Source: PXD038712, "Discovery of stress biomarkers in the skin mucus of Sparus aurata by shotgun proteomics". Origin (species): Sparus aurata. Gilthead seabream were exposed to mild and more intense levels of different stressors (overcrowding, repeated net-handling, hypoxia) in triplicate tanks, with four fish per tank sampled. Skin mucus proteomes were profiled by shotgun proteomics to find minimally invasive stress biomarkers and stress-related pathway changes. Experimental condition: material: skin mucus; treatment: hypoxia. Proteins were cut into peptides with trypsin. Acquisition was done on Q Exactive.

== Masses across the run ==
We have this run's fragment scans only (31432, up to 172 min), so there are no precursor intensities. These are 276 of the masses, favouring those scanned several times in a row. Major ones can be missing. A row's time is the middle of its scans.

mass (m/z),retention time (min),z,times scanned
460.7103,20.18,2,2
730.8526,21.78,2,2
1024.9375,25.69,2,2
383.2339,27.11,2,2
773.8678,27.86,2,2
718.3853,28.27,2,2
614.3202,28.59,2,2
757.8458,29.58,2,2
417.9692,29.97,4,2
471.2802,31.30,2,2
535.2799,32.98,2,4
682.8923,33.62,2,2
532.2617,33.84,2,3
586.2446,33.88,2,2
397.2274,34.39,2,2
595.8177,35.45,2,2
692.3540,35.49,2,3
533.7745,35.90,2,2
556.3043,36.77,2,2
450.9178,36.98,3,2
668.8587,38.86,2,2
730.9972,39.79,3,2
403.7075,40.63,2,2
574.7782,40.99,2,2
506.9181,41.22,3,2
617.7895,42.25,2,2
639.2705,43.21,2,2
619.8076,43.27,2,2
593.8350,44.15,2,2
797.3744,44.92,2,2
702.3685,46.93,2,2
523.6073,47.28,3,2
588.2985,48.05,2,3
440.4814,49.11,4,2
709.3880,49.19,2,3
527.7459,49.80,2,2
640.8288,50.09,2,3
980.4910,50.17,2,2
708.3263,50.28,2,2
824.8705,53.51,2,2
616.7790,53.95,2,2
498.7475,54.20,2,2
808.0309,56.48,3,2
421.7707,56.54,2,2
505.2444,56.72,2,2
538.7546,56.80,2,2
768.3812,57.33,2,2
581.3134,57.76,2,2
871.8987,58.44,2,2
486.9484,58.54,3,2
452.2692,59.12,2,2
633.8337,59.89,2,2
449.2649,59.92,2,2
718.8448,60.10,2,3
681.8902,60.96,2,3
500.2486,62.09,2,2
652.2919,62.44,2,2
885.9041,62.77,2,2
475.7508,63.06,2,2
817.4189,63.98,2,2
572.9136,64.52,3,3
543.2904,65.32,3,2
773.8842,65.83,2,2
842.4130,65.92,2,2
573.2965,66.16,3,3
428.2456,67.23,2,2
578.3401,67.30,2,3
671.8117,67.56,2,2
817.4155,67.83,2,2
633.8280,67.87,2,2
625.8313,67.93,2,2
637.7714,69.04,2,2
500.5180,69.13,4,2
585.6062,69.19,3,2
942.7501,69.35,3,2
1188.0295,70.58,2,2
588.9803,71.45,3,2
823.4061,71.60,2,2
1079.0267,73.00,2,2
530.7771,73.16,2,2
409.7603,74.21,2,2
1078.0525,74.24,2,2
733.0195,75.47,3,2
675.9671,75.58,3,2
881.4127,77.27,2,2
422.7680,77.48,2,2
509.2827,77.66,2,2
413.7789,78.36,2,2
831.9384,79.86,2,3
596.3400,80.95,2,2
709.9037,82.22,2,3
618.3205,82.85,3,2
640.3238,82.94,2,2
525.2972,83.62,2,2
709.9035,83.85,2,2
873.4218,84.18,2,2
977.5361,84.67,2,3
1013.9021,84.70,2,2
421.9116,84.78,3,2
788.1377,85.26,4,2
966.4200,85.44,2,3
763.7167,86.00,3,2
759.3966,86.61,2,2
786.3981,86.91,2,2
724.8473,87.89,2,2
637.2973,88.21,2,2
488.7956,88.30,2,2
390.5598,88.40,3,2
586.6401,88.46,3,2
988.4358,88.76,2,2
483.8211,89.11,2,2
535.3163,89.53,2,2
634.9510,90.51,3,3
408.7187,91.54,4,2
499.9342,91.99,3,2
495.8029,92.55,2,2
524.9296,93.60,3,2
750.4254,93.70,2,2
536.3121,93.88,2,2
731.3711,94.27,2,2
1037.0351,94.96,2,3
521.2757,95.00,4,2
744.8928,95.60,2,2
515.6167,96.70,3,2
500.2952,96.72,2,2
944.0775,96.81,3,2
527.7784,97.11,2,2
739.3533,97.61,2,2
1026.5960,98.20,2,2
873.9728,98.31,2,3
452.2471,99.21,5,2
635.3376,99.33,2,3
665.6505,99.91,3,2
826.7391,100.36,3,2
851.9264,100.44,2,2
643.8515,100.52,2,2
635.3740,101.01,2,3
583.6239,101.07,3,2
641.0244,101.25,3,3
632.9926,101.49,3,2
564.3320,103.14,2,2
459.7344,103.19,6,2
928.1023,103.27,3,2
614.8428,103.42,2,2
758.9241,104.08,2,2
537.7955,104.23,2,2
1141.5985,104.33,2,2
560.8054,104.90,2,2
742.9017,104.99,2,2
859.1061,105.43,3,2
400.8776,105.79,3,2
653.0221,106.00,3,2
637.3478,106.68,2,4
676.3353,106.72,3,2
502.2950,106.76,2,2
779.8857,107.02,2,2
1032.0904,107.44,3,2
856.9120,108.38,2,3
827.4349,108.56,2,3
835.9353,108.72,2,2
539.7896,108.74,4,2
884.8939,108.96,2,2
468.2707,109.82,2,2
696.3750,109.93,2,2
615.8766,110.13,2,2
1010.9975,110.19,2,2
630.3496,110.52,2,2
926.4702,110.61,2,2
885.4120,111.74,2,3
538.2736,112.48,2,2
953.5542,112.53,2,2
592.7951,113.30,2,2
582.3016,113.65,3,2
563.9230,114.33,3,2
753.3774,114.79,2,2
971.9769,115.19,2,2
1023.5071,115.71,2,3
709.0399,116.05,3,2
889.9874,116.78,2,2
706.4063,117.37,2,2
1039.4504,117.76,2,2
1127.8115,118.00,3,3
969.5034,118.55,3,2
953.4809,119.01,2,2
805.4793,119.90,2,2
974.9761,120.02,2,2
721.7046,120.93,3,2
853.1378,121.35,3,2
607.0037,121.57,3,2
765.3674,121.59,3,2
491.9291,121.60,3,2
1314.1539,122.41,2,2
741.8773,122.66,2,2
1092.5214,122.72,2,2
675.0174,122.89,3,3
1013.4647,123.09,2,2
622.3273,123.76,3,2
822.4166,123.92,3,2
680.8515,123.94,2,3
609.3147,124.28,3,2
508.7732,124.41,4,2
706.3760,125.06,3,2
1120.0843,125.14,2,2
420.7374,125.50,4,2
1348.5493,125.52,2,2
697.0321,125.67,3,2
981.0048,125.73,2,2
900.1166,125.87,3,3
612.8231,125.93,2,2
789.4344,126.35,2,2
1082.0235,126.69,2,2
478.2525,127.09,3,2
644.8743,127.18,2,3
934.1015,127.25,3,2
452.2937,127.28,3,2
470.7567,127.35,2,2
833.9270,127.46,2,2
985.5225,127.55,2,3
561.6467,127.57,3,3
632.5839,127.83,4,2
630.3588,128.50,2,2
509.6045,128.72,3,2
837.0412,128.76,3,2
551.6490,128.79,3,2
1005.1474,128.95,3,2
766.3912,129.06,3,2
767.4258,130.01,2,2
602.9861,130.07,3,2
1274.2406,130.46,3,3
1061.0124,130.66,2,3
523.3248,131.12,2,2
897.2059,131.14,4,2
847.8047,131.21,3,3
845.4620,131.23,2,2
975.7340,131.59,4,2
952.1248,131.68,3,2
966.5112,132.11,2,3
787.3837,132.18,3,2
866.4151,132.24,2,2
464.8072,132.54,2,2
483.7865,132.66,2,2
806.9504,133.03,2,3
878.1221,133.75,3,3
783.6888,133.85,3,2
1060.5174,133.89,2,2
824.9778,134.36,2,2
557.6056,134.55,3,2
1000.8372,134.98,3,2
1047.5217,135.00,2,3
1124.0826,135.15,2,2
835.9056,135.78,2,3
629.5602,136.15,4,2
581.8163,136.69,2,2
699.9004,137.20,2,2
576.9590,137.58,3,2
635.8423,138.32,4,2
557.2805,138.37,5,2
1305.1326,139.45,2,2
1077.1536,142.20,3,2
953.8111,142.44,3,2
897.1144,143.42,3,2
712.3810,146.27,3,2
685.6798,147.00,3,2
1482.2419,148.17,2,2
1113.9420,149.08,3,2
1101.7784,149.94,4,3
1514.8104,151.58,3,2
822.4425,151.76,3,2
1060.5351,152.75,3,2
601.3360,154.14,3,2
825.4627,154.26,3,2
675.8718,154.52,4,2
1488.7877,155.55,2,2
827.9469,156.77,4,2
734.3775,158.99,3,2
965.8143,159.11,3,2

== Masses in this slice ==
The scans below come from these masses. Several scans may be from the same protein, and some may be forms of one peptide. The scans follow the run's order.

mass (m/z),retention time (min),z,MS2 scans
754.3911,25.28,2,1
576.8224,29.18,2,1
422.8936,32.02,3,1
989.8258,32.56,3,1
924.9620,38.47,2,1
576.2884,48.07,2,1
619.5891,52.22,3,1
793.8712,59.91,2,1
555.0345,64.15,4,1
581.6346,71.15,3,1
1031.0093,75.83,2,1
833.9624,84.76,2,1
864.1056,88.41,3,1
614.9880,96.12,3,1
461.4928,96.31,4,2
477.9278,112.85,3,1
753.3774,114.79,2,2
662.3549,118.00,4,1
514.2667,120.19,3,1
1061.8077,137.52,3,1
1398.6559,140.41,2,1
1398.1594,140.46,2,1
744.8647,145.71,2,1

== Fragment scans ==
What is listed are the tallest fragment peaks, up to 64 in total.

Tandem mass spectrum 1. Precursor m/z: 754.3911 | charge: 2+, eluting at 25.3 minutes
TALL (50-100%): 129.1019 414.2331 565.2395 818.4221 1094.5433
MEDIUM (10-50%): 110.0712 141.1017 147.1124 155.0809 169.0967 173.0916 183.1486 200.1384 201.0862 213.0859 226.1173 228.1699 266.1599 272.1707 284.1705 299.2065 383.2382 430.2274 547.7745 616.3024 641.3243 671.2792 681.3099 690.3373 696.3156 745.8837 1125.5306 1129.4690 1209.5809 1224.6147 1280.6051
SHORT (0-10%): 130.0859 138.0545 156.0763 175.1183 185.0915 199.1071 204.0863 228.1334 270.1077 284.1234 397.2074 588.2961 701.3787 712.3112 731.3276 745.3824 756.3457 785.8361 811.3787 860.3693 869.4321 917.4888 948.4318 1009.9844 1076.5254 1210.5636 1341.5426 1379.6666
Top hit: KVADPQLDEEVHK
Match probability: 0.99
Alternatives: none in contention
Source protein: Periplakin (PPL, A0A671V0I1)
Peak annotations: y(9) 1094.5433; y(1)-H2O 129.1019; b(4) 414.2331; immonium H 110.0712; y(2) 284.1705; y(11) 1280.6051; y(1) 147.1124; b(11) 1224.6147; y(3) 383.2382; y(12)²⁺ 690.3373; int(PQ) 226.1173; y(2)-H2O 266.1599; int(DP) 213.0859; y(9)²⁺ 547.7745; precursor-H2O²⁺ 13C 745.8837; y(5) 641.3243; b(3) 299.2065; b(2) 228.1699; b(10) 1125.5306; int(DP-CO) 185.0915; y(9)-H2O 1076.5254; b(4)-NH3 397.2074; y(6) 756.3457; int(PQLDEE) 712.3112; y(1)-NH3 130.0859; y(7) 869.4321; int(ADP) 284.1234; precursor-H2O²⁺ 745.3824; y(12) 1379.6666

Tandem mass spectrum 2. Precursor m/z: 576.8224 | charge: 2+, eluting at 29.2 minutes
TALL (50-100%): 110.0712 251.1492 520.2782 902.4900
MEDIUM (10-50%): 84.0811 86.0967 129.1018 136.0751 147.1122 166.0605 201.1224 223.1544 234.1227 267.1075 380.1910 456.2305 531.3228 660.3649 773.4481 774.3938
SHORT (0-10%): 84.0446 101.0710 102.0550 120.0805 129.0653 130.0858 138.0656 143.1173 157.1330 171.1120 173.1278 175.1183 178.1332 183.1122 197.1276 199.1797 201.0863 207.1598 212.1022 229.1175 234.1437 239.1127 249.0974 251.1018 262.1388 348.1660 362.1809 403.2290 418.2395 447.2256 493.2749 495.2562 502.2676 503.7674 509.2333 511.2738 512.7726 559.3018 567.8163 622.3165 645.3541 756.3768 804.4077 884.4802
Top hit: LHELEIRDK
Match probability: 0.99
Alternatives: none in contention
Source protein: Periplakin (PPL, A0A671V0I1)
Peak annotations: b(2) 251.1492; y(7) 902.4900; y(8)²⁺ 520.2782; immonium H 110.0712; immonium L/I 86.0967; y(6) 773.4481; b(3) 380.1910; a(2) 223.1544; y(1)-H2O 129.1018; immonium K-NH3 84.0811; y(4) 531.3228; int(HE) 267.1075; y(5) 660.3649; y(1) 147.1122; y(7)-H2O 884.4802; y(1)-NH3 130.0858; immonium E-H2O 84.0446; precursor-H2O²⁺ 567.8163; immonium E 102.0550; b(3)-H2O 362.1809; int(HE-CO) 239.1127; y(8)-H2O²⁺ 511.2738; y(3) 418.2395; int(HE-H2O) 249.0974; b(8)²⁺ 503.7674; b(5) 622.3165; int(HELE) 509.2333; b(8)-NH3²⁺ 495.2562; y(2) 262.1388; b(4) 493.2749

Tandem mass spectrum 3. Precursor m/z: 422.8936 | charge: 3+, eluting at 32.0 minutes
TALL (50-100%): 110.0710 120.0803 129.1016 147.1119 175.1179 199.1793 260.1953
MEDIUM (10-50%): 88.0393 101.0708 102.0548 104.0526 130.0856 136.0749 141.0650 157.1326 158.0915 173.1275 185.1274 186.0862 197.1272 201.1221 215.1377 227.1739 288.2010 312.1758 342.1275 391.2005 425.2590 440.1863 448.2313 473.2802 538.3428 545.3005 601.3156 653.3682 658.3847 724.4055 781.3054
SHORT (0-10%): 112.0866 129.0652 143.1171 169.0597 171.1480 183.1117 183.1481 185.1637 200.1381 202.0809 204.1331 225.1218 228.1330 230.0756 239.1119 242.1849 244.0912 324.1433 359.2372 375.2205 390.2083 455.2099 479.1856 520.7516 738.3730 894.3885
Top hit: LLNSTHPEDLK
Match probability: 0.99
Alternatives: none in contention
Source protein: Golgi associated, gamma adaptin ear containing, ARF binding protein 1 (GGA1, A0A671UX14)
Peak annotations: immonium H 110.0710; y(1)-H2O 129.1016; a(2) 199.1793; y(1) 147.1119; y(2) 260.1953; y(1)-NH3 130.0856; y(5) 601.3156; immonium E 102.0548; immonium D 88.0393; b(2) 227.1739; int(PED) 342.1275; int(NSTH) 440.1863; y(9)²⁺ 520.7516; y(2)-H2O 242.1849; y(6) 738.3730; int(HPED) 479.1856; y(3) 375.2205; int(PEDL) 455.2099

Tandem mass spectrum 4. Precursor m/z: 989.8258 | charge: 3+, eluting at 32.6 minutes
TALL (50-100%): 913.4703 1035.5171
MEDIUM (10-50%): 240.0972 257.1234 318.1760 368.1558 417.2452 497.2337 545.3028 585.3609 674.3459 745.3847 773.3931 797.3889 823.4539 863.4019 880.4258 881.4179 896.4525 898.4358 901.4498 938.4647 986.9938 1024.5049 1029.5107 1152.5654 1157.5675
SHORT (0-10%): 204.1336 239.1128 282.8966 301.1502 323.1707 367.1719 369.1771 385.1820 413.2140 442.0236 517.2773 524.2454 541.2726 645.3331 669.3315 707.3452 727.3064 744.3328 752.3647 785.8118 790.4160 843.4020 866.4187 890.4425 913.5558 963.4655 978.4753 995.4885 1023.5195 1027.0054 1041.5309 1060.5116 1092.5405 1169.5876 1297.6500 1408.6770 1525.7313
Top hit: VGQQQQQTPPPPQQQQQQPAAEGAVNGK
Match probability: 0.99
Alternatives: none in contention
Source protein: Heterogeneous nuclear ribonucleoprotein M (HNRNPM, A0A671YYM3)
Peak annotations: y(10) 913.4703; y(20)²⁺ 1035.5171; b(8)-H2O 880.4258; y(18)²⁺ 938.4647; b(8) 898.4358; y(3) 318.1760; b(8)-NH3 881.4179; y(19)²⁺ 986.9938; y(6) 545.3028; int(QQ) 257.1234; y(11)-NH3 1024.5049; y(7) 674.3459; y(4) 417.2452; int(PAAEGA) 497.2337; y(8) 745.3847; y(10)-NH3 896.4525; b(7) 797.3889; y(12)-NH3 1152.5654; y(2) 204.1336; y(3)-NH3 301.1502; int(PPPPQ) 517.2773; y(11) 1041.5309; int(QQQ) 385.1820; b(5) 541.2726; int(PPPPQQ) 645.3331; y(13) 1297.6500; y(12) 1169.5876; b(10) 1092.5405; y(20)-NH3²⁺ 1027.0054; b(14)-NH3 1525.7313; b(5)-NH3 524.2454; y(11)-H2O 1023.5195; int(PPQ) 323.1707; int(PPQQQQ) 707.3452; b(4) 413.2140; b(6) 669.3315; y(14)-NH3 1408.6770; b(9) 995.4885; int(PAAE) 369.1771

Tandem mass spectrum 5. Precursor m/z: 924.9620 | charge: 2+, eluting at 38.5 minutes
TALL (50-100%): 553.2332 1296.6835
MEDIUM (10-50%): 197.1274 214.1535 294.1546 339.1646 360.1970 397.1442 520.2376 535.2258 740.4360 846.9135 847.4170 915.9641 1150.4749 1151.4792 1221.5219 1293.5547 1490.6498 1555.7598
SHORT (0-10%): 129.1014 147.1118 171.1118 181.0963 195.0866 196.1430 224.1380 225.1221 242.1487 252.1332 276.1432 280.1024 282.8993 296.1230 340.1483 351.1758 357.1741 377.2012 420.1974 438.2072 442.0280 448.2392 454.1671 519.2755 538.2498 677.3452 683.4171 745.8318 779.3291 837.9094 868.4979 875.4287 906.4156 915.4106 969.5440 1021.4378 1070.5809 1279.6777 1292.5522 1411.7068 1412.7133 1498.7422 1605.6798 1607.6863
Top hit: VGHGSDPETTQGPLINAR
Match probability: 0.99
Alternatives: none in contention
Source protein: Succinate-semialdehyde dehydrogenase (ALDH5A1, A0A671WHH4)
Peak annotations: y(12) 1296.6835; b(6) 553.2332; y(16)²⁺ 13C 847.4170; y(16)²⁺ 846.9135; b(3) 294.1546; y(15) 1555.7598; int(HGSD) 397.1442; y(7) 740.4360; y(3) 360.1970; b(6)-H2O 535.2258; y(10) 1070.5809; y(9) 969.5440; y(6) 683.4171; y(14) 1498.7422; int(GH) 195.0866; b(4) 351.1758; y(13) 13C 1412.7133; y(13) 1411.7068; y(17)²⁺ 875.4287; b(5) 438.2072; b(17)²⁺ 837.9094; b(8) 779.3291; y(8) 868.4979; a(2) 129.1014; b(5)-H2O 420.1974; b(3)-H2O 276.1432

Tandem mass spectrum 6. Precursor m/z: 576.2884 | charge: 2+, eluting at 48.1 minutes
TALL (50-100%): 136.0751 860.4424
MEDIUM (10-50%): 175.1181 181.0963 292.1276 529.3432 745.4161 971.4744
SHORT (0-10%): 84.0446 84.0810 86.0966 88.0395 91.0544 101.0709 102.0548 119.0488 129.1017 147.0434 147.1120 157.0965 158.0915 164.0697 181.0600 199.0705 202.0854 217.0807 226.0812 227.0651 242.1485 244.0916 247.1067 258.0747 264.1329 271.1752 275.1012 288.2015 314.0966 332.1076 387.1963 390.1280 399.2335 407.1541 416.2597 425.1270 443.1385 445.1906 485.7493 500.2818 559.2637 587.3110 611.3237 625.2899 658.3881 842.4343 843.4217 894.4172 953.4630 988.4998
Top hit: YQDSELQLR
Match probability: 0.99
Alternatives: none in contention
Source protein: Periplakin (PPL, A0A671V0I1)
Peak annotations: immonium Y 136.0751; y(7) 860.4424; y(6) 745.4161; y(8)-NH3 971.4744; y(4) 529.3432; y(1) 175.1181; b(2) 292.1276; y(8)-H2O²⁺ 485.7493; b(2)-NH3 275.1012; y(3) 416.2597; immonium L/I 86.0966; y(2) 288.2015; y(5) 658.3881; y(8) 988.4998; int(QD) 244.0916; immonium Q 101.0709; b(3) 407.1541; y(7)-H2O 842.4343; int(DSE) 332.1076; a(2) 264.1329; immonium E-H2O 84.0446; int(SE) 217.0807; y(7)-NH3 843.4217; int(LQ) 242.1485; b(3)-NH3 390.1280; int(DSE-H2O) 314.0966; immonium E 102.0548; y(1)-NH3 158.0915; y(3)-NH3 399.2335; int(SE-H2O) 199.0705; immonium D 88.0395; int(DSEL) 445.1906; y(2)-NH3 271.1752

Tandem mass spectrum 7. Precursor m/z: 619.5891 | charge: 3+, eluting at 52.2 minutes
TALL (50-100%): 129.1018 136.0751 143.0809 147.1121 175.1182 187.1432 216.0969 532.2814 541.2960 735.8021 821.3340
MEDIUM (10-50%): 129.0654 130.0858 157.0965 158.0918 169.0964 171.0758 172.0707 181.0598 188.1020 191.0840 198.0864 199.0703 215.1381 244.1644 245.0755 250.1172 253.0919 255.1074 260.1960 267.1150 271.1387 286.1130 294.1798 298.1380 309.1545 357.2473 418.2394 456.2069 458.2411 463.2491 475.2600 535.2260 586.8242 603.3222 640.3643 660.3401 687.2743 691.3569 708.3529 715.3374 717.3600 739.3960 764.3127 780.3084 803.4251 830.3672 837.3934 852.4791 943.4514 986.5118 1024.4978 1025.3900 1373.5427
Top hit: SQGGGPPGGHGGMGGMGGMDR
Match probability: 0.90
Alternatives: none in contention
Source protein: Heterogeneous nuclear ribonucleoprotein M (HNRNPM, A0A671YYM3)
Peak annotations: b(2) 216.0969; y(19)²⁺ 821.3340; y(1) 175.1182; y(16)²⁺ 735.8021; y(11) 1025.3900; y(15)²⁺ 687.2743; y(15) 1373.5427; b(2)-NH3 199.0703; a(2) 188.1020; b(2)-H2O 198.0864; y(17)²⁺ 764.3127; y(8) 780.3084; b(3)-H2O 255.1074; y(1)-NH3 158.0918; y(5) 535.2260; int(GGPP) 309.1545
Probably mixed in: GNNVLYISTQK [z=2] - y(1) 147.1121; b(2) 172.0707; b(3) 286.1130; y(4) 463.2491; y(6) 739.3960; y(7) 852.4791

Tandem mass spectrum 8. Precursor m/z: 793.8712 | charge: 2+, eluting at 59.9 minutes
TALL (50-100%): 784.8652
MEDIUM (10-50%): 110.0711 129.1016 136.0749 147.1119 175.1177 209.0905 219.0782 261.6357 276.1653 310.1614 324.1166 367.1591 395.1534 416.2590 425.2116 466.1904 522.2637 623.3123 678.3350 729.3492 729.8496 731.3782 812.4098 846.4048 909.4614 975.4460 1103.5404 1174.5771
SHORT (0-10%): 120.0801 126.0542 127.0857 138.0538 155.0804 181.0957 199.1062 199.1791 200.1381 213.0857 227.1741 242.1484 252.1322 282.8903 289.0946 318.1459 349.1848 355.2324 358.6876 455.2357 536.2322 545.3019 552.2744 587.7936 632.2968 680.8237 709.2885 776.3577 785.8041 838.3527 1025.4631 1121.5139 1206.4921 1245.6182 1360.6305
Top hit: no peptide assigned

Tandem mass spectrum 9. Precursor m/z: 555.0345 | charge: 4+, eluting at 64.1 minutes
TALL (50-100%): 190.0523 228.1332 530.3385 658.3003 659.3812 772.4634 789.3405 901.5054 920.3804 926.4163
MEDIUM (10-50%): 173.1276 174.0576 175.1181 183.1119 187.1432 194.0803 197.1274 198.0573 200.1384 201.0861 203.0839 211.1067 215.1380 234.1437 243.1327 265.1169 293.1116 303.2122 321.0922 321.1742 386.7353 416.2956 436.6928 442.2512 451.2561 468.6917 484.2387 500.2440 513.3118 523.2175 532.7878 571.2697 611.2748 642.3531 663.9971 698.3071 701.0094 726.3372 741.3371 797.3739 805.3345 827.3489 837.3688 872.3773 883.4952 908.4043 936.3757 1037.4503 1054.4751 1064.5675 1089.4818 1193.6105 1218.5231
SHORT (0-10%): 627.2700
Top hit: VQVERDPEAEYEIENLKR
Match probability: 0.99
Alternatives: none in contention
Source protein: Periplakin (PPL, A0A671V0I1)
Peak annotations: y(5) 659.3812; y(6) 772.4634; y(7) 901.5054; b(2) 228.1332; y(4) 530.3385; y(1) 175.1181; y(8) 1064.5675; b(2)-NH3 211.1067; int(EY) 293.1116; y(8)²⁺ 532.7878; y(6)²⁺ 386.7353; int(EY-CO) 265.1169; int(VERD) 500.2440; y(16)³⁺ 663.9971; int(EI-CO) 215.1380; int(EA) 201.0861; y(2) 303.2122; y(5)-NH3 642.3531; y(7)-H2O 883.4952; a(2) 200.1384; y(7)-H2O²⁺ 442.2512; y(7)²⁺ 451.2561; int(EI) 243.1327; y(3) 416.2956; y(9) 1193.6105; y(4)-NH3 513.3118

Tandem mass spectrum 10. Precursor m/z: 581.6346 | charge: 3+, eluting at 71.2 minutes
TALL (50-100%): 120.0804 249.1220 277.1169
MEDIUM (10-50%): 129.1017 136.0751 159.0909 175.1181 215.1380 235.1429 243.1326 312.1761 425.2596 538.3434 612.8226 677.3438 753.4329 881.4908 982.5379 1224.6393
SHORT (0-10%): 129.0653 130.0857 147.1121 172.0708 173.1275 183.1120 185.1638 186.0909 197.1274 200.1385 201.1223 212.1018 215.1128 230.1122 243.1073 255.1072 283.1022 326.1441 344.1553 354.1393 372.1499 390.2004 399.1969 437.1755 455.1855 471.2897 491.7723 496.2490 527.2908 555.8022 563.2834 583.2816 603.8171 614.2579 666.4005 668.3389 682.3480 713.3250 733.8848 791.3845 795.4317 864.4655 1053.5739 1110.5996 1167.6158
Top hit: FEIEGGGATQSQLLHR
Match probability: 0.99
Alternatives: none in contention
Source protein: Niban apoptosis regulator 2a (NIBAN2, A0A671YY42)
Peak annotations: immonium F 120.0804; a(2) 249.1220; b(2) 277.1169; y(6) 753.4329; y(1) 175.1181; y(2) 312.1761; int(EI-CO) 215.1380; y(8) 982.5379; y(12)²⁺ 612.8226; y(3) 425.2596; y(7) 881.4908; y(13)²⁺ 677.3438; y(4) 538.3434; y(12) 1224.6393; int(EI) 243.1326; y(5) 666.4005; y(13)-H2O²⁺ 668.3389; y(14)²⁺ 733.8848; int(QSQ-H2O) 326.1441; int(GGGA) 243.1073; y(12)-H2O²⁺ 603.8171; int(GGG) 172.0708; y(8)²⁺ 491.7723; int(GA) 129.0653; int(QSQ) 344.1553; y(7)-NH3 864.4655; b(3) 390.2004; y(9) 1053.5739; y(9)²⁺ 527.2908; y(10)²⁺ 555.8022; y(10) 1110.5996; y(11) 1167.6158; int(TQ) 230.1122; int(TQ-H2O) 212.1018

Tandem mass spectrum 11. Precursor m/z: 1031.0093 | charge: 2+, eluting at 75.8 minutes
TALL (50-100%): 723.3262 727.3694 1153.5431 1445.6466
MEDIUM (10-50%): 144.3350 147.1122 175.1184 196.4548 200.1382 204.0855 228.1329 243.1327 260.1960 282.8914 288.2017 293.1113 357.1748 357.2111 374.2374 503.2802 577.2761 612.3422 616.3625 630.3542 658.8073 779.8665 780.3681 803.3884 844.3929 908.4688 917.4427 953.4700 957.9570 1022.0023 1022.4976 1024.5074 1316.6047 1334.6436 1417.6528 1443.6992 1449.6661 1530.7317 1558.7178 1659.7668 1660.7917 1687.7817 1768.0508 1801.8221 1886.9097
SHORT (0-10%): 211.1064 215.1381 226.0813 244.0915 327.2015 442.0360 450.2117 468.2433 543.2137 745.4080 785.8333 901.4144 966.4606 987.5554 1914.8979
Compared with scan 9, this peptide measures about 156.10 Da lighter. Shared peaks include scan 9's b(2). Moved by the same mass: that scan's y(2) to 147.1122 (y(1) here), y(3) to 260.1960 (y(2) here), y(4) to 374.2374 (y(3) here), y(5) to 503.2802 (y(4) here), y(6) to 616.3625 (y(5) here).
Top hit: VQVERDPEAEYEIENLK
Match probability: 0.99
Alternatives: none in contention
Source protein: Periplakin (PPL, A0A671V0I1)
Peak annotations: b(12) 1445.6466; b(6) 727.3694; b(10) 1153.5431; b(12)²⁺ 723.3262; y(4) 503.2802; b(2) 228.1329; b(14) 1687.7817; y(3) 374.2374; b(11) 1316.6047; b(10)²⁺ 577.2761; y(1) 147.1122; b(15) 1801.8221; y(2) 260.1960; precursor-NH3²⁺ 1022.4976; b(9) 1024.5074; y(11) 1334.6436; y(5) 616.3625; b(13) 1558.7178; b(8) 953.4700; precursor-H2O²⁺ 1022.0023; b(16)²⁺ 957.9570; b(11)²⁺ 658.8073; int(QVE) 357.1748; a(12) 1417.6528; y(7) 908.4688; a(13) 1530.7317; b(14)²⁺ 844.3929; b(13)²⁺ 13C 780.3681; y(13)²⁺ 803.3884; y(3)-NH3 357.2111; a(16) 1886.9097; int(EY) 293.1113; int(EI) 243.1327; a(2) 200.1382; b(5) 612.3422; y(12) 1449.6661; y(15)²⁺ 917.4427; b(13)²⁺ 779.8665; b(3) 327.2015; int(EN) 244.0915; y(6) 745.4080; b(16) 1914.8979; b(2)-NH3 211.1064; int(EN-H2O) 226.0813; int(EI-CO) 215.1381; b(15)²⁺ 901.4144

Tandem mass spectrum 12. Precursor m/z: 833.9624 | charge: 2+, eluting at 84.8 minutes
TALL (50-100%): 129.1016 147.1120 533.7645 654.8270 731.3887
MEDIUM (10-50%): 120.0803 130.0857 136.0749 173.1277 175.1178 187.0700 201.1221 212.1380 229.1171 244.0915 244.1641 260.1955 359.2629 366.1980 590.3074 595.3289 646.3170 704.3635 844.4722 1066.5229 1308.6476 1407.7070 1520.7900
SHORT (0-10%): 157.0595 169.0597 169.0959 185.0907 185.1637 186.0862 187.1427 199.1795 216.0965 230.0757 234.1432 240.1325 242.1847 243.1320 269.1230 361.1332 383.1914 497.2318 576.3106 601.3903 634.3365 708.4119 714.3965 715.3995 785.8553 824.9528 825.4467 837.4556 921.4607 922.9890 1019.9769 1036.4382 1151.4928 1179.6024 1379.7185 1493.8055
Top hit: RTTHVLENDLEVLK
Match probability: 0.99
Alternatives: none in contention
Source protein: Periplakin (PPL, A0A671V0I1)
Peak annotations: b(11)²⁺ 654.8270; b(9)²⁺ 533.7645; y(1) 147.1120; y(1)-H2O 129.1016; b(11) 1308.6476; y(2) 260.1955; b(9) 1066.5229; int(DL-CO) 201.1221; b(10)²⁺ 590.3074; y(1)-NH3 130.0857; b(12) 1407.7070; b(12)²⁺ 704.3635; int(DL) 229.1171; b(13) 1520.7900; int(EN) 244.0915; y(3) 359.2629; b(11)-NH3²⁺ 646.3170; b(5) 595.3289; b(6) 708.4119; int(EN-CO) 216.0965; y(5) 601.3903; b(7) 837.4556; precursor-NH3²⁺ 825.4467; b(10) 1179.6024; int(LE) 243.1320; y(2)-H2O 242.1847; int(ND) 230.0757; a(12) 1379.7185; precursor-H2O²⁺ 824.9528

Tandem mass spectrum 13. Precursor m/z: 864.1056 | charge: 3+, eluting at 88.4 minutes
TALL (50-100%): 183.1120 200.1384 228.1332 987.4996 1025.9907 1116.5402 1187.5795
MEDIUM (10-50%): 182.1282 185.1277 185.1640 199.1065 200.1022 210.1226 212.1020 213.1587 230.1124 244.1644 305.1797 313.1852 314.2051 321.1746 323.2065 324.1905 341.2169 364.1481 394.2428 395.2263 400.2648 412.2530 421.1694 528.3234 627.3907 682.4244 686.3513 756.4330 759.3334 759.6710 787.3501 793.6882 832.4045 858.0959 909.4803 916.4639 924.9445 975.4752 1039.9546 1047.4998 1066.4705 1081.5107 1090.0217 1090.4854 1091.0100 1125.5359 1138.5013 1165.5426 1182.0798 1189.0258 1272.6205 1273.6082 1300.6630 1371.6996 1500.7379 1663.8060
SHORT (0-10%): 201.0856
Top hit: QVLAQTTGQYEALAEAC[Carbamidomethyl]EVQRPK
Match probability: 0.99
Alternatives: none in contention
Source protein: Niban apoptosis regulator 2a (NIBAN2, A0A671YY42)
Peak annotations: a(2) 200.1384; y(10) 1187.5795; y(18)²⁺ 1025.9907; y(9) 1116.5402; b(2) 228.1332; y(8) 987.4996; int(VL) 213.1587; int(VL-CO) 185.1640; b(3)-NH3 324.1905; y(12) 1371.6996; y(11) 1300.6630; y(7) 916.4639; y(17)²⁺ 975.4752; y(21)²⁺ 1182.0798; y(13) 1500.7379; y(20)²⁺ 1125.5359; y(19)-NH3²⁺ 1081.5107; b(3) 341.2169; y(14)²⁺ 832.4045; y(14) 1663.8060; y(2) 244.1644; y(16)²⁺ 924.9445; y(19)²⁺ 1090.0217; y(3) 400.2648; precursor-H2O³⁺ 858.0959; y(5) 627.3907; b(2)-H2O 210.1226; b(3)-H2O 323.2065; y(4) 528.3234; y(6) 756.4330; b(4)-NH3 395.2263; b(12)-H2O 1272.6205; int(LAQ) 313.1852; b(9)-H2O 909.4803; int(QT) 230.1124; y(12)²⁺ 686.3513; b(4)-H2O 394.2428; b(21)-NH3²⁺ 1165.5426; b(4) 412.2530; int(QT-H2O) 212.1020; int(AQ) 200.1022; int(LA) 185.1277; int(YEA) 364.1481; int(QYE) 421.1694; b(12)-NH3 1273.6082; int(EA) 201.0856

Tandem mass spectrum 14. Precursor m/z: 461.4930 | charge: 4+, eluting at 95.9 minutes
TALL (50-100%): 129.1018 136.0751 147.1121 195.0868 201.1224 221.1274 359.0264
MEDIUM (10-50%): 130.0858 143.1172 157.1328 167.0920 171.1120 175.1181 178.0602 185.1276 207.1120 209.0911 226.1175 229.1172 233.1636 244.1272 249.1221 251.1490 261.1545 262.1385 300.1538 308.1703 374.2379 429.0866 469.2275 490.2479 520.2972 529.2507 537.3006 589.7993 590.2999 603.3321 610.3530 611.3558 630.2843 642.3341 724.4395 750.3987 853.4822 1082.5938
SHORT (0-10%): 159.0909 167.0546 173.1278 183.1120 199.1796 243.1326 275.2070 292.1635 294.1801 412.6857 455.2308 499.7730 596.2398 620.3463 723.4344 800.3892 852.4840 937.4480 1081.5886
Top hit: LGHISEYHLQQYINK
Match probability: 0.99
Alternatives: none in contention
Source protein: Periplakin (PPL, A0A671V0I1)
Peak annotations: y(1)-H2O 129.1018; immonium Y 136.0751; y(1) 147.1121; y(2) 261.1545; b(3) 308.1703; y(1)-NH3 130.0858; a(2) 143.1172; y(3) 374.2379; b(8)²⁺ 469.2275; y(2)-NH3 244.1272; y(4) 537.3006; b(10)²⁺ 13C 590.2999; b(10)²⁺ 589.7993; b(2) 171.1120; b(7) 800.3892; b(8) 937.4480

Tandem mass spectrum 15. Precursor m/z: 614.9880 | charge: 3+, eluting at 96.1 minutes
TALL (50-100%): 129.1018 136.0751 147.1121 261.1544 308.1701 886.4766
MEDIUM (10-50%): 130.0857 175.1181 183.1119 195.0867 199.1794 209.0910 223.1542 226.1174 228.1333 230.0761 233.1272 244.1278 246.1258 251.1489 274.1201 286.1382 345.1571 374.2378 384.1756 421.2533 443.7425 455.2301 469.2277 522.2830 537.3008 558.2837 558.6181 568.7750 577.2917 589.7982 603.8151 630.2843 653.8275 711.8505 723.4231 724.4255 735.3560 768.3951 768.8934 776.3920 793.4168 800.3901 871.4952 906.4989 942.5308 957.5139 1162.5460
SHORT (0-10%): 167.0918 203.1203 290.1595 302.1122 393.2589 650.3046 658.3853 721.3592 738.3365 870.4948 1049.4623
The same neutral mass as scan 14, in a different charge state and at about the same time. Shared peaks include scan 14's b(3), b(7), b(8)²⁺, b(10)²⁺, y(1), y(2), y(3) and y(4).
Top hit: LGHISEYHLQQYINK
Match probability: 0.99
Alternatives: none in contention
Source protein: Periplakin (PPL, A0A671V0I1)
Peak annotations: immonium Y 136.0751; y(1)-H2O 129.1018; b(3) 308.1701; y(2) 261.1544; y(1) 147.1121; y(1)-NH3 130.0857; b(11)²⁺ 653.8275; y(11)²⁺ 711.8505; int(GH) 195.0867; y(13)³⁺ 13C 558.6181; y(2)-NH3 244.1278; y(7) 906.4989; y(12)²⁺ 13C 768.8934; y(6) 793.4168; y(12)²⁺ 768.3951; y(13)³⁺ 558.2837; int(HI-CO) 223.1542; int(HI) 251.1489; b(8)²⁺ 469.2277; b(7) 800.3901; b(10)²⁺ 589.7982; b(12)²⁺ 735.3560; y(14)³⁺ 577.2917; int(IN) 228.1333; b(4) 421.2533; y(6)-NH3 776.3920; y(4) 537.3008; y(8)²⁺ 522.2830; y(9)²⁺ 603.8151; y(3) 374.2378; b(3)-H2O 290.1595; int(GH-CO) 167.0918; a(4) 393.2589

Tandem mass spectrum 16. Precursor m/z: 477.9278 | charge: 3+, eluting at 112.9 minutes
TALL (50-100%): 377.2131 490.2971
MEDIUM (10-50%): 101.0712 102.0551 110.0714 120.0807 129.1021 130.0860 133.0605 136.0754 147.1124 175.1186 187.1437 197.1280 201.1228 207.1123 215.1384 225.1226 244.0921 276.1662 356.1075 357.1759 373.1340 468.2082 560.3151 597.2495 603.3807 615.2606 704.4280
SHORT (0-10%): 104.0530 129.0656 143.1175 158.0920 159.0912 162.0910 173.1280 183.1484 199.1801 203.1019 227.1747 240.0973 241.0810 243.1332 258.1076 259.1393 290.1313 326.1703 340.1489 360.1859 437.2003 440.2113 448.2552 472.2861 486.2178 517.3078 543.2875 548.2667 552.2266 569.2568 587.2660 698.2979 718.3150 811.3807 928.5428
Top hit: ELDQELTILTTR
Match probability: 0.99
Alternatives: none in contention
Source protein: Periplakin (PPL, A0A671V0I1)
Peak annotations: y(4) 490.2971; y(3) 377.2131; y(5) 603.3807; y(6) 704.4280; y(1) 175.1186; a(2) 215.1384; int(DQ) 244.0921; b(5)-H2O 597.2495; a(1) 102.0551; b(2)-H2O 225.1226; b(5) 615.2606; int(DQE) 373.1340; b(4)-H2O 468.2082; int(LDQ) 357.1759; y(2) 276.1662; immonium Q 101.0712; b(3)-H2O 340.1489; b(4) 486.2178; int(QE) 258.1076; b(7)-H2O 811.3807; y(4)-H2O 472.2861; int(IL-CO) 199.1801; y(2)-NH3 259.1393; y(1)-NH3 158.0920; b(2) 243.1332; y(3)-NH3 360.1859; int(TT) 203.1019; y(8)-H2O 928.5428; int(QE-H2O) 240.0973; a(5) 587.2660; int(IL) 227.1747

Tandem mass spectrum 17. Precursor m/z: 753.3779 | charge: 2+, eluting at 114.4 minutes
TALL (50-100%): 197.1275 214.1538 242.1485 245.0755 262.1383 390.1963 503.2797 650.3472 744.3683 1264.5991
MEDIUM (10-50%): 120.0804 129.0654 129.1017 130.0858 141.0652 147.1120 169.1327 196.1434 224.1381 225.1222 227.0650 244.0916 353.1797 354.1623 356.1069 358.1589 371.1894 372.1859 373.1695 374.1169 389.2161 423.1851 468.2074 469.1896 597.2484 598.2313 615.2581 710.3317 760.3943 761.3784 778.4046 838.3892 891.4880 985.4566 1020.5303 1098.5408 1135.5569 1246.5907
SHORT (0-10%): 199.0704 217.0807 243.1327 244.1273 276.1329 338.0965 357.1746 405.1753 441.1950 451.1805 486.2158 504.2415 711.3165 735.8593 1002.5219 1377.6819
Top hit: QLEDELQFLQDK
Match probability: 0.99
Alternatives: none in contention
Source protein: Periplakin (PPL, A0A671V0I1)
Peak annotations: a(2) 214.1538; y(5) 650.3472; precursor-H2O²⁺ 744.3683; int(ED) 245.0755; y(2) 262.1383; y(4) 503.2797; y(10) 1264.5991; y(3) 390.1963; b(2) 242.1485; y(6) 778.4046; y(7) 891.4880; b(4)-NH3 469.1896; y(3)-NH3 373.1695; b(2)-NH3 225.1222; y(9) 1135.5569; y(3)-H2O 372.1859; y(6)-NH3 761.3784; b(2)-H2O 224.1381; b(7)-H2O 838.3892; b(5)-NH3 598.2313; y(1) 147.1120; b(4)-H2O 468.2074; y(8) 1020.5303; b(5)-H2O 597.2484; b(8)-H2O 985.4566; b(3)-H2O 353.1797; b(3)-NH3 354.1623; y(1)-H2O 129.1017; int(LQF) 389.2161; int(EDE-H2O) 356.1069; immonium F 120.0804; int(EDE) 374.1169; int(ED-H2O) 227.0650; b(3) 371.1894; y(1)-NH3 130.0858; b(6)-H2O 710.3317; b(9)-H2O 1098.5408; y(6)-H2O 760.3943; b(5) 615.2581; y(10)-H2O 1246.5907; int(LED) 358.1589; int(QD) 244.0916; b(6)-NH3 711.3165; y(11) 1377.6819; int(FLQD) 504.2415; b(4) 486.2158; int(LQD) 357.1746; y(8)-H2O 1002.5219; y(2)-H2O 244.1273; int(QF) 276.1329; int(ED-CO) 217.0807; int(LE) 243.1327

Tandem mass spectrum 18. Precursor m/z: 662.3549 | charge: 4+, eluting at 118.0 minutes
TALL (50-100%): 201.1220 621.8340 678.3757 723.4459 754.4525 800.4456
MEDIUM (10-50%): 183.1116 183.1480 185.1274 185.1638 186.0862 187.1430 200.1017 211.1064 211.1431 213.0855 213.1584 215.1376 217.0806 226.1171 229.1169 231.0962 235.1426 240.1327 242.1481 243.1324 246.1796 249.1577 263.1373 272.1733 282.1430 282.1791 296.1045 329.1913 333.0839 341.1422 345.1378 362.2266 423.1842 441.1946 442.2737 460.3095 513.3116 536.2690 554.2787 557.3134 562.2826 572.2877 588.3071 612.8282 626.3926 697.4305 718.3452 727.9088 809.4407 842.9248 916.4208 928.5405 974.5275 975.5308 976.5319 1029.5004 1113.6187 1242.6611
Top hit: EVETIQTDIYVLEGQKPQDTIVK
Match probability: 0.99
Alternatives: none in contention
Source protein: Periplakin (PPL, A0A671V0I1)
Peak annotations: y(7) 800.4456; y(12)²⁺ 678.3757; a(2) 201.1220; y(11)²⁺ 621.8340; y(14)²⁺ 809.4407; y(13)²⁺ 727.9088; b(4)-H2O 441.1946; y(2) 246.1796; y(10)²⁺ 557.3134; b(5)-H2O 554.2787; int(YV-CO) 235.1426; b(2) 229.1169; int(LE) 243.1324; int(TI) 215.1376; y(11)-H2O²⁺ 612.8282; int(ET-H2O) 213.0855; int(VL-CO) 185.1638; y(10) 1113.6187; int(YV) 263.1373; y(8) 928.5405; int(GQ) 186.0862; b(2)-H2O 211.1064; y(4) 460.3095; b(8) 916.4208; int(TI-CO) 187.1430; int(PQ) 226.1171; b(5) 572.2877; b(9) 1029.5004; int(VL) 213.1584; y(11) 1242.6611; int(IQ) 242.1481; int(TD) 217.0806; int(QTD) 345.1378; int(ET) 231.0962; int(PQD) 341.1422

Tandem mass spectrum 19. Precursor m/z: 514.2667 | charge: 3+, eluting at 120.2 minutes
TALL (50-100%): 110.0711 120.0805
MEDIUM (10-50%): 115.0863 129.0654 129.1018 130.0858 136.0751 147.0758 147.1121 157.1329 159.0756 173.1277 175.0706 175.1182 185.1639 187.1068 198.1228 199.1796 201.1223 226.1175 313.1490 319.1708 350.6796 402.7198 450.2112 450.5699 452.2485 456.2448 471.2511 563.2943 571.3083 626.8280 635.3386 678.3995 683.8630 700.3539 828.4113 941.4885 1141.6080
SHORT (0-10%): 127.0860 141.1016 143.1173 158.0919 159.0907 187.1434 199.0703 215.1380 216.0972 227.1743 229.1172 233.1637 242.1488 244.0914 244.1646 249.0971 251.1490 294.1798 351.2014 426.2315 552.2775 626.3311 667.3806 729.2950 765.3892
Top hit: SSPQSLLQHLMGSR
Match probability: 0.99
Alternatives: none in contention
Source protein: Niban apoptosis regulator 2a (NIBAN2, A0A671YY42)
Peak annotations: immonium H 110.0711; y(4) 450.2112; y(5) 563.2943; a(2) 147.0758; y(12)³⁺ 456.2448; y(6) 700.3539; y(10)²⁺ 571.3083; y(1) 175.1182; y(7) 828.4113; y(11)-NH3²⁺ 626.8280; b(2) 175.0706; y(6)²⁺ 350.6796; y(3) 319.1708; y(8)²⁺ 471.2511; y(8) 941.4885; y(10) 1141.6080; y(12)²⁺ 683.8630; int(SPQ) 313.1490; y(11)²⁺ 635.3386; y(11)-H2O²⁺ 626.3311; int(PQSL) 426.2315; y(1)-NH3 158.0919

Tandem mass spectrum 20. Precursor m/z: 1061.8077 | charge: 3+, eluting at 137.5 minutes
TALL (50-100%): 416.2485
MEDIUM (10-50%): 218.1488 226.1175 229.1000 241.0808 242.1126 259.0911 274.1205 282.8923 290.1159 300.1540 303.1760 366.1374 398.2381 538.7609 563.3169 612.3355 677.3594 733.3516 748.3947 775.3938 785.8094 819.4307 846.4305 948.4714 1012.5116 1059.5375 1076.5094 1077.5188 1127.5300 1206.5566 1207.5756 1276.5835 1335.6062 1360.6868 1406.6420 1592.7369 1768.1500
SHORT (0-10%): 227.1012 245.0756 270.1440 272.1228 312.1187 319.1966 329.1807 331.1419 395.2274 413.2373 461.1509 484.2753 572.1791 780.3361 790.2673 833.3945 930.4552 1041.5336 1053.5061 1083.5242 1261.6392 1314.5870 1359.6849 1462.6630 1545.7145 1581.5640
Top hit: EAVLAQYANVTDDEEEAEEEEAANFPTAK
Match probability: 0.99
Alternatives: none in contention
Source protein: Coiled-coil domain-containing protein 43 (CCDC43, A0A671XSK3)
Peak annotations: y(4) 416.2485; y(7) 748.3947; y(10) 1077.5188; y(8) 819.4307; y(5) 563.3169; b(3) 300.1540; y(11) 1206.5566; y(9) 948.4714; int(EE) 259.0911; b(10) 1059.5375; y(6) 677.3594; int(EE-H2O) 241.0808; b(8) 846.4305; b(6) 612.3355; y(4)-H2O 398.2381; b(7) 775.3938; y(13) 1406.6420; y(12) 1335.6062; y(2) 218.1488; b(4) 413.2373; b(5) 484.2753; int(TDDE) 461.1509; int(PTA) 270.1440; int(DE) 245.0756; b(10)-H2O 1041.5336; b(4)-H2O 395.2274; int(EAA) 272.1228; y(3) 319.1966; y(9)-H2O 930.4552

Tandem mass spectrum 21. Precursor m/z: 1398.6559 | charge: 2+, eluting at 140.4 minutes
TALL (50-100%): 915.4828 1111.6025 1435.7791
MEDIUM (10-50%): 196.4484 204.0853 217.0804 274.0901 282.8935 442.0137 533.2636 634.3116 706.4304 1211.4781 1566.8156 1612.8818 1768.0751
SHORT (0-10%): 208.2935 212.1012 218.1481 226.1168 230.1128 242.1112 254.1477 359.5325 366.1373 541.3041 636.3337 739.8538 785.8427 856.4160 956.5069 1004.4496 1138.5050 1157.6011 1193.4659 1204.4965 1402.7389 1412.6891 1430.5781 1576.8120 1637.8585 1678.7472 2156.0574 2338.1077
Top hit: SEFFETGGSESAMPNIPVPAITPSSSR via the M+1 peak
Match probability: 0.90
Alternatives: none in contention
Source protein: Ubiquitin C-terminal hydrolase L3 (LMO7, A0A671UVV9)
Peak annotations: y(11) 1111.6025; y(14) 1435.7791; y(9) 915.4828; y(5) 533.2636; y(6) 634.3116; y(15) 1566.8156; b(12)-H2O 1211.4781; b(2) 217.0804; y(22) 2156.0574; y(16) 1637.8585; int(PN) 212.1012

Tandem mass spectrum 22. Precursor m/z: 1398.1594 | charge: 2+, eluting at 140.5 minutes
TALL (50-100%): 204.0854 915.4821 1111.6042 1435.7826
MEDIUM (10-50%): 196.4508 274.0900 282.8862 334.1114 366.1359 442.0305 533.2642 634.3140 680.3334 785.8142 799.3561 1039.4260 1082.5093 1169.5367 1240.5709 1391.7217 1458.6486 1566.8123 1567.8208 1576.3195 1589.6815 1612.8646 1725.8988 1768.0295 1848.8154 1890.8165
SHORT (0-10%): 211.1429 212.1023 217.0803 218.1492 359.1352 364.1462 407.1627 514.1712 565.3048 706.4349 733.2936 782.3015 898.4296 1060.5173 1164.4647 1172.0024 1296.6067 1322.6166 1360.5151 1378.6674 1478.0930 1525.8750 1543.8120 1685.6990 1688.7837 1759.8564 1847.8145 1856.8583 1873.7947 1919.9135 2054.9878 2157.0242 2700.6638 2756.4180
Top hit: SEFFETGGSESAMPNIPVPAITPSSSR
Match probability: 0.90
Alternatives: none in contention
Source protein: Ubiquitin C-terminal hydrolase L3 (LMO7, A0A671UVV9)
Peak annotations: y(11) 1111.6042; y(14) 1435.7826; y(9) 915.4821; y(5) 533.2642; y(6) 634.3140; y(15) 13C 1567.8208; y(15) 1566.8123; y(21) 2054.9878; b(3) 364.1462; b(13) 1360.5151; b(2) 217.0803

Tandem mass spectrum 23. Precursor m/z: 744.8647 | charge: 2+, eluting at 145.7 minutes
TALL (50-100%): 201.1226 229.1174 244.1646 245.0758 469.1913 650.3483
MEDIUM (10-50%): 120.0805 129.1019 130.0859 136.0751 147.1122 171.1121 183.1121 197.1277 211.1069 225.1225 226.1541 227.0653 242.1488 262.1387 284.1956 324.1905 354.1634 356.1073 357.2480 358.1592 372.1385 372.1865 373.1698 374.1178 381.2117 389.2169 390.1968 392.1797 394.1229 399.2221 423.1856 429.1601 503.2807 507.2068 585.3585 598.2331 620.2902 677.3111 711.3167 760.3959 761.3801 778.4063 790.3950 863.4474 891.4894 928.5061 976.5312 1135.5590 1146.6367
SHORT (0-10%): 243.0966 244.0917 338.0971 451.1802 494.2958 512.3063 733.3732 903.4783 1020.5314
Against scan 17, this peptide measures about 17.03 Da lighter. Shared peaks include that scan's y(2), y(3), y(4), y(5), y(6), y(7), y(8) and y(9). Shifted by that mass: that scan's b(2) to 225.1225, b(3) to 354.1634, b(4) to 469.1913, b(5) to 598.2331.
Top hit: [Gln->pyro-Glu]-QLEDELQFLQDK
Match probability: 0.99
Alternatives: none in contention
Source protein: Periplakin (PPL, A0A671V0I1)
Peak annotations: y(5) 650.3483; b(4) 469.1913; a(2) 197.1277; y(2) 262.1387; y(4) 503.2807; y(6) 778.4063; b(5) 598.2331; y(3) 390.1968; y(7) 891.4894; b(2) 225.1225; y(1) 147.1122; y(1)-H2O 129.1019; y(3)-NH3 373.1698; y(3)-H2O 372.1865; y(6)-NH3 761.3801; int(EDE-H2O) 356.1073; b(3) 354.1634; immonium F 120.0805; int(EDE) 374.1178; y(1)-NH3 130.0859; y(9) 1135.5590; int(LQF) 389.2169; int(LED) 358.1592; b(6) 711.3167; y(6)-H2O 760.3959; b(4)-H2O 451.1802; y(8) 1020.5314
Probably mixed in: EVLGLLDDYLIPK [z=2] - b(2) 229.1174; y(2) 244.1646; y(3) 357.2480; b(4) 399.2221; b(5) 512.3063; y(7) 863.4474; y(8) 976.5312; y(10) 1146.6367

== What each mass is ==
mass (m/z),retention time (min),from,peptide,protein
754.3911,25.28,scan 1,KVADPQLDEEVHK,PPL
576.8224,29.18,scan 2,LHELEIRDK,PPL
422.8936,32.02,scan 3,LLNSTHPEDLK,GGA1
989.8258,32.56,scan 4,VGQQQQQTPPPPQQQQQQPAAEGAVNGK,HNRNPM
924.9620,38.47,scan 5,VGHGSDPETTQGPLINAR,ALDH5A1
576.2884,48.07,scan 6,YQDSELQLR,PPL
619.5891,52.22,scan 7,SQGGGPPGGHGGMGGMGGMDR,HNRNPM
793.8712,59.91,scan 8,unknown,-
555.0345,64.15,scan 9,VQVERDPEAEYEIENLKR,PPL
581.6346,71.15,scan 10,FEIEGGGATQSQLLHR,NIBAN2
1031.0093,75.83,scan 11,VQVERDPEAEYEIENLK,PPL
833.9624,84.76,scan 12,RTTHVLENDLEVLK,PPL
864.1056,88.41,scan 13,QVLAQTTGQYEALAEAC[Carbamidomethyl]EVQRPK,NIBAN2
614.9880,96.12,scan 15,LGHISEYHLQQYINK,PPL
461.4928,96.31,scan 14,LGHISEYHLQQYINK,PPL
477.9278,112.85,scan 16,ELDQELTILTTR,PPL
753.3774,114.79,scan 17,QLEDELQFLQDK,PPL
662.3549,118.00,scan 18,EVETIQTDIYVLEGQKPQDTIVK,PPL
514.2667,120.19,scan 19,SSPQSLLQHLMGSR,NIBAN2
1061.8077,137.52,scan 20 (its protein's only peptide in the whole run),EAVLAQYANVTDDEEEAEEEEAANFPTAK,CCDC43 (rests on one peptide)
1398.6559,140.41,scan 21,SEFFETGGSESAMPNIPVPAITPSSSR via the M+1 peak,LMO7
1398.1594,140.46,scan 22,SEFFETGGSESAMPNIPVPAITPSSSR,LMO7
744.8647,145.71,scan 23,[Gln->pyro-Glu]-QLEDELQFLQDK,PPL

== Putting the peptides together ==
- Scans 1, 2, 6, 9, 11, 12, 14, 15, 16, 17, 18 and 23: 10 peptides of Periplakin (PPL, A0A671V0I1). These scans cover residues 913-935, 941-953, 963-976, 1087-1098, 1203-1211, 1428-1436, 1506-1523, 1534-1545 and 1729-1743 of its 1758 residues.
- Scans 4 and 7: 2 peptides of Heterogeneous nuclear ribonucleoprotein M (HNRNPM, A0A671YYM3). These scans cover residues 12-39 and 160-180 of its 702 residues.
- Scans 10, 13 and 19: 3 peptides of Niban apoptosis regulator 2a (NIBAN2, A0A671YY42). These scans cover residues 37-52, 269-291 and 752-765 of its 864 residues.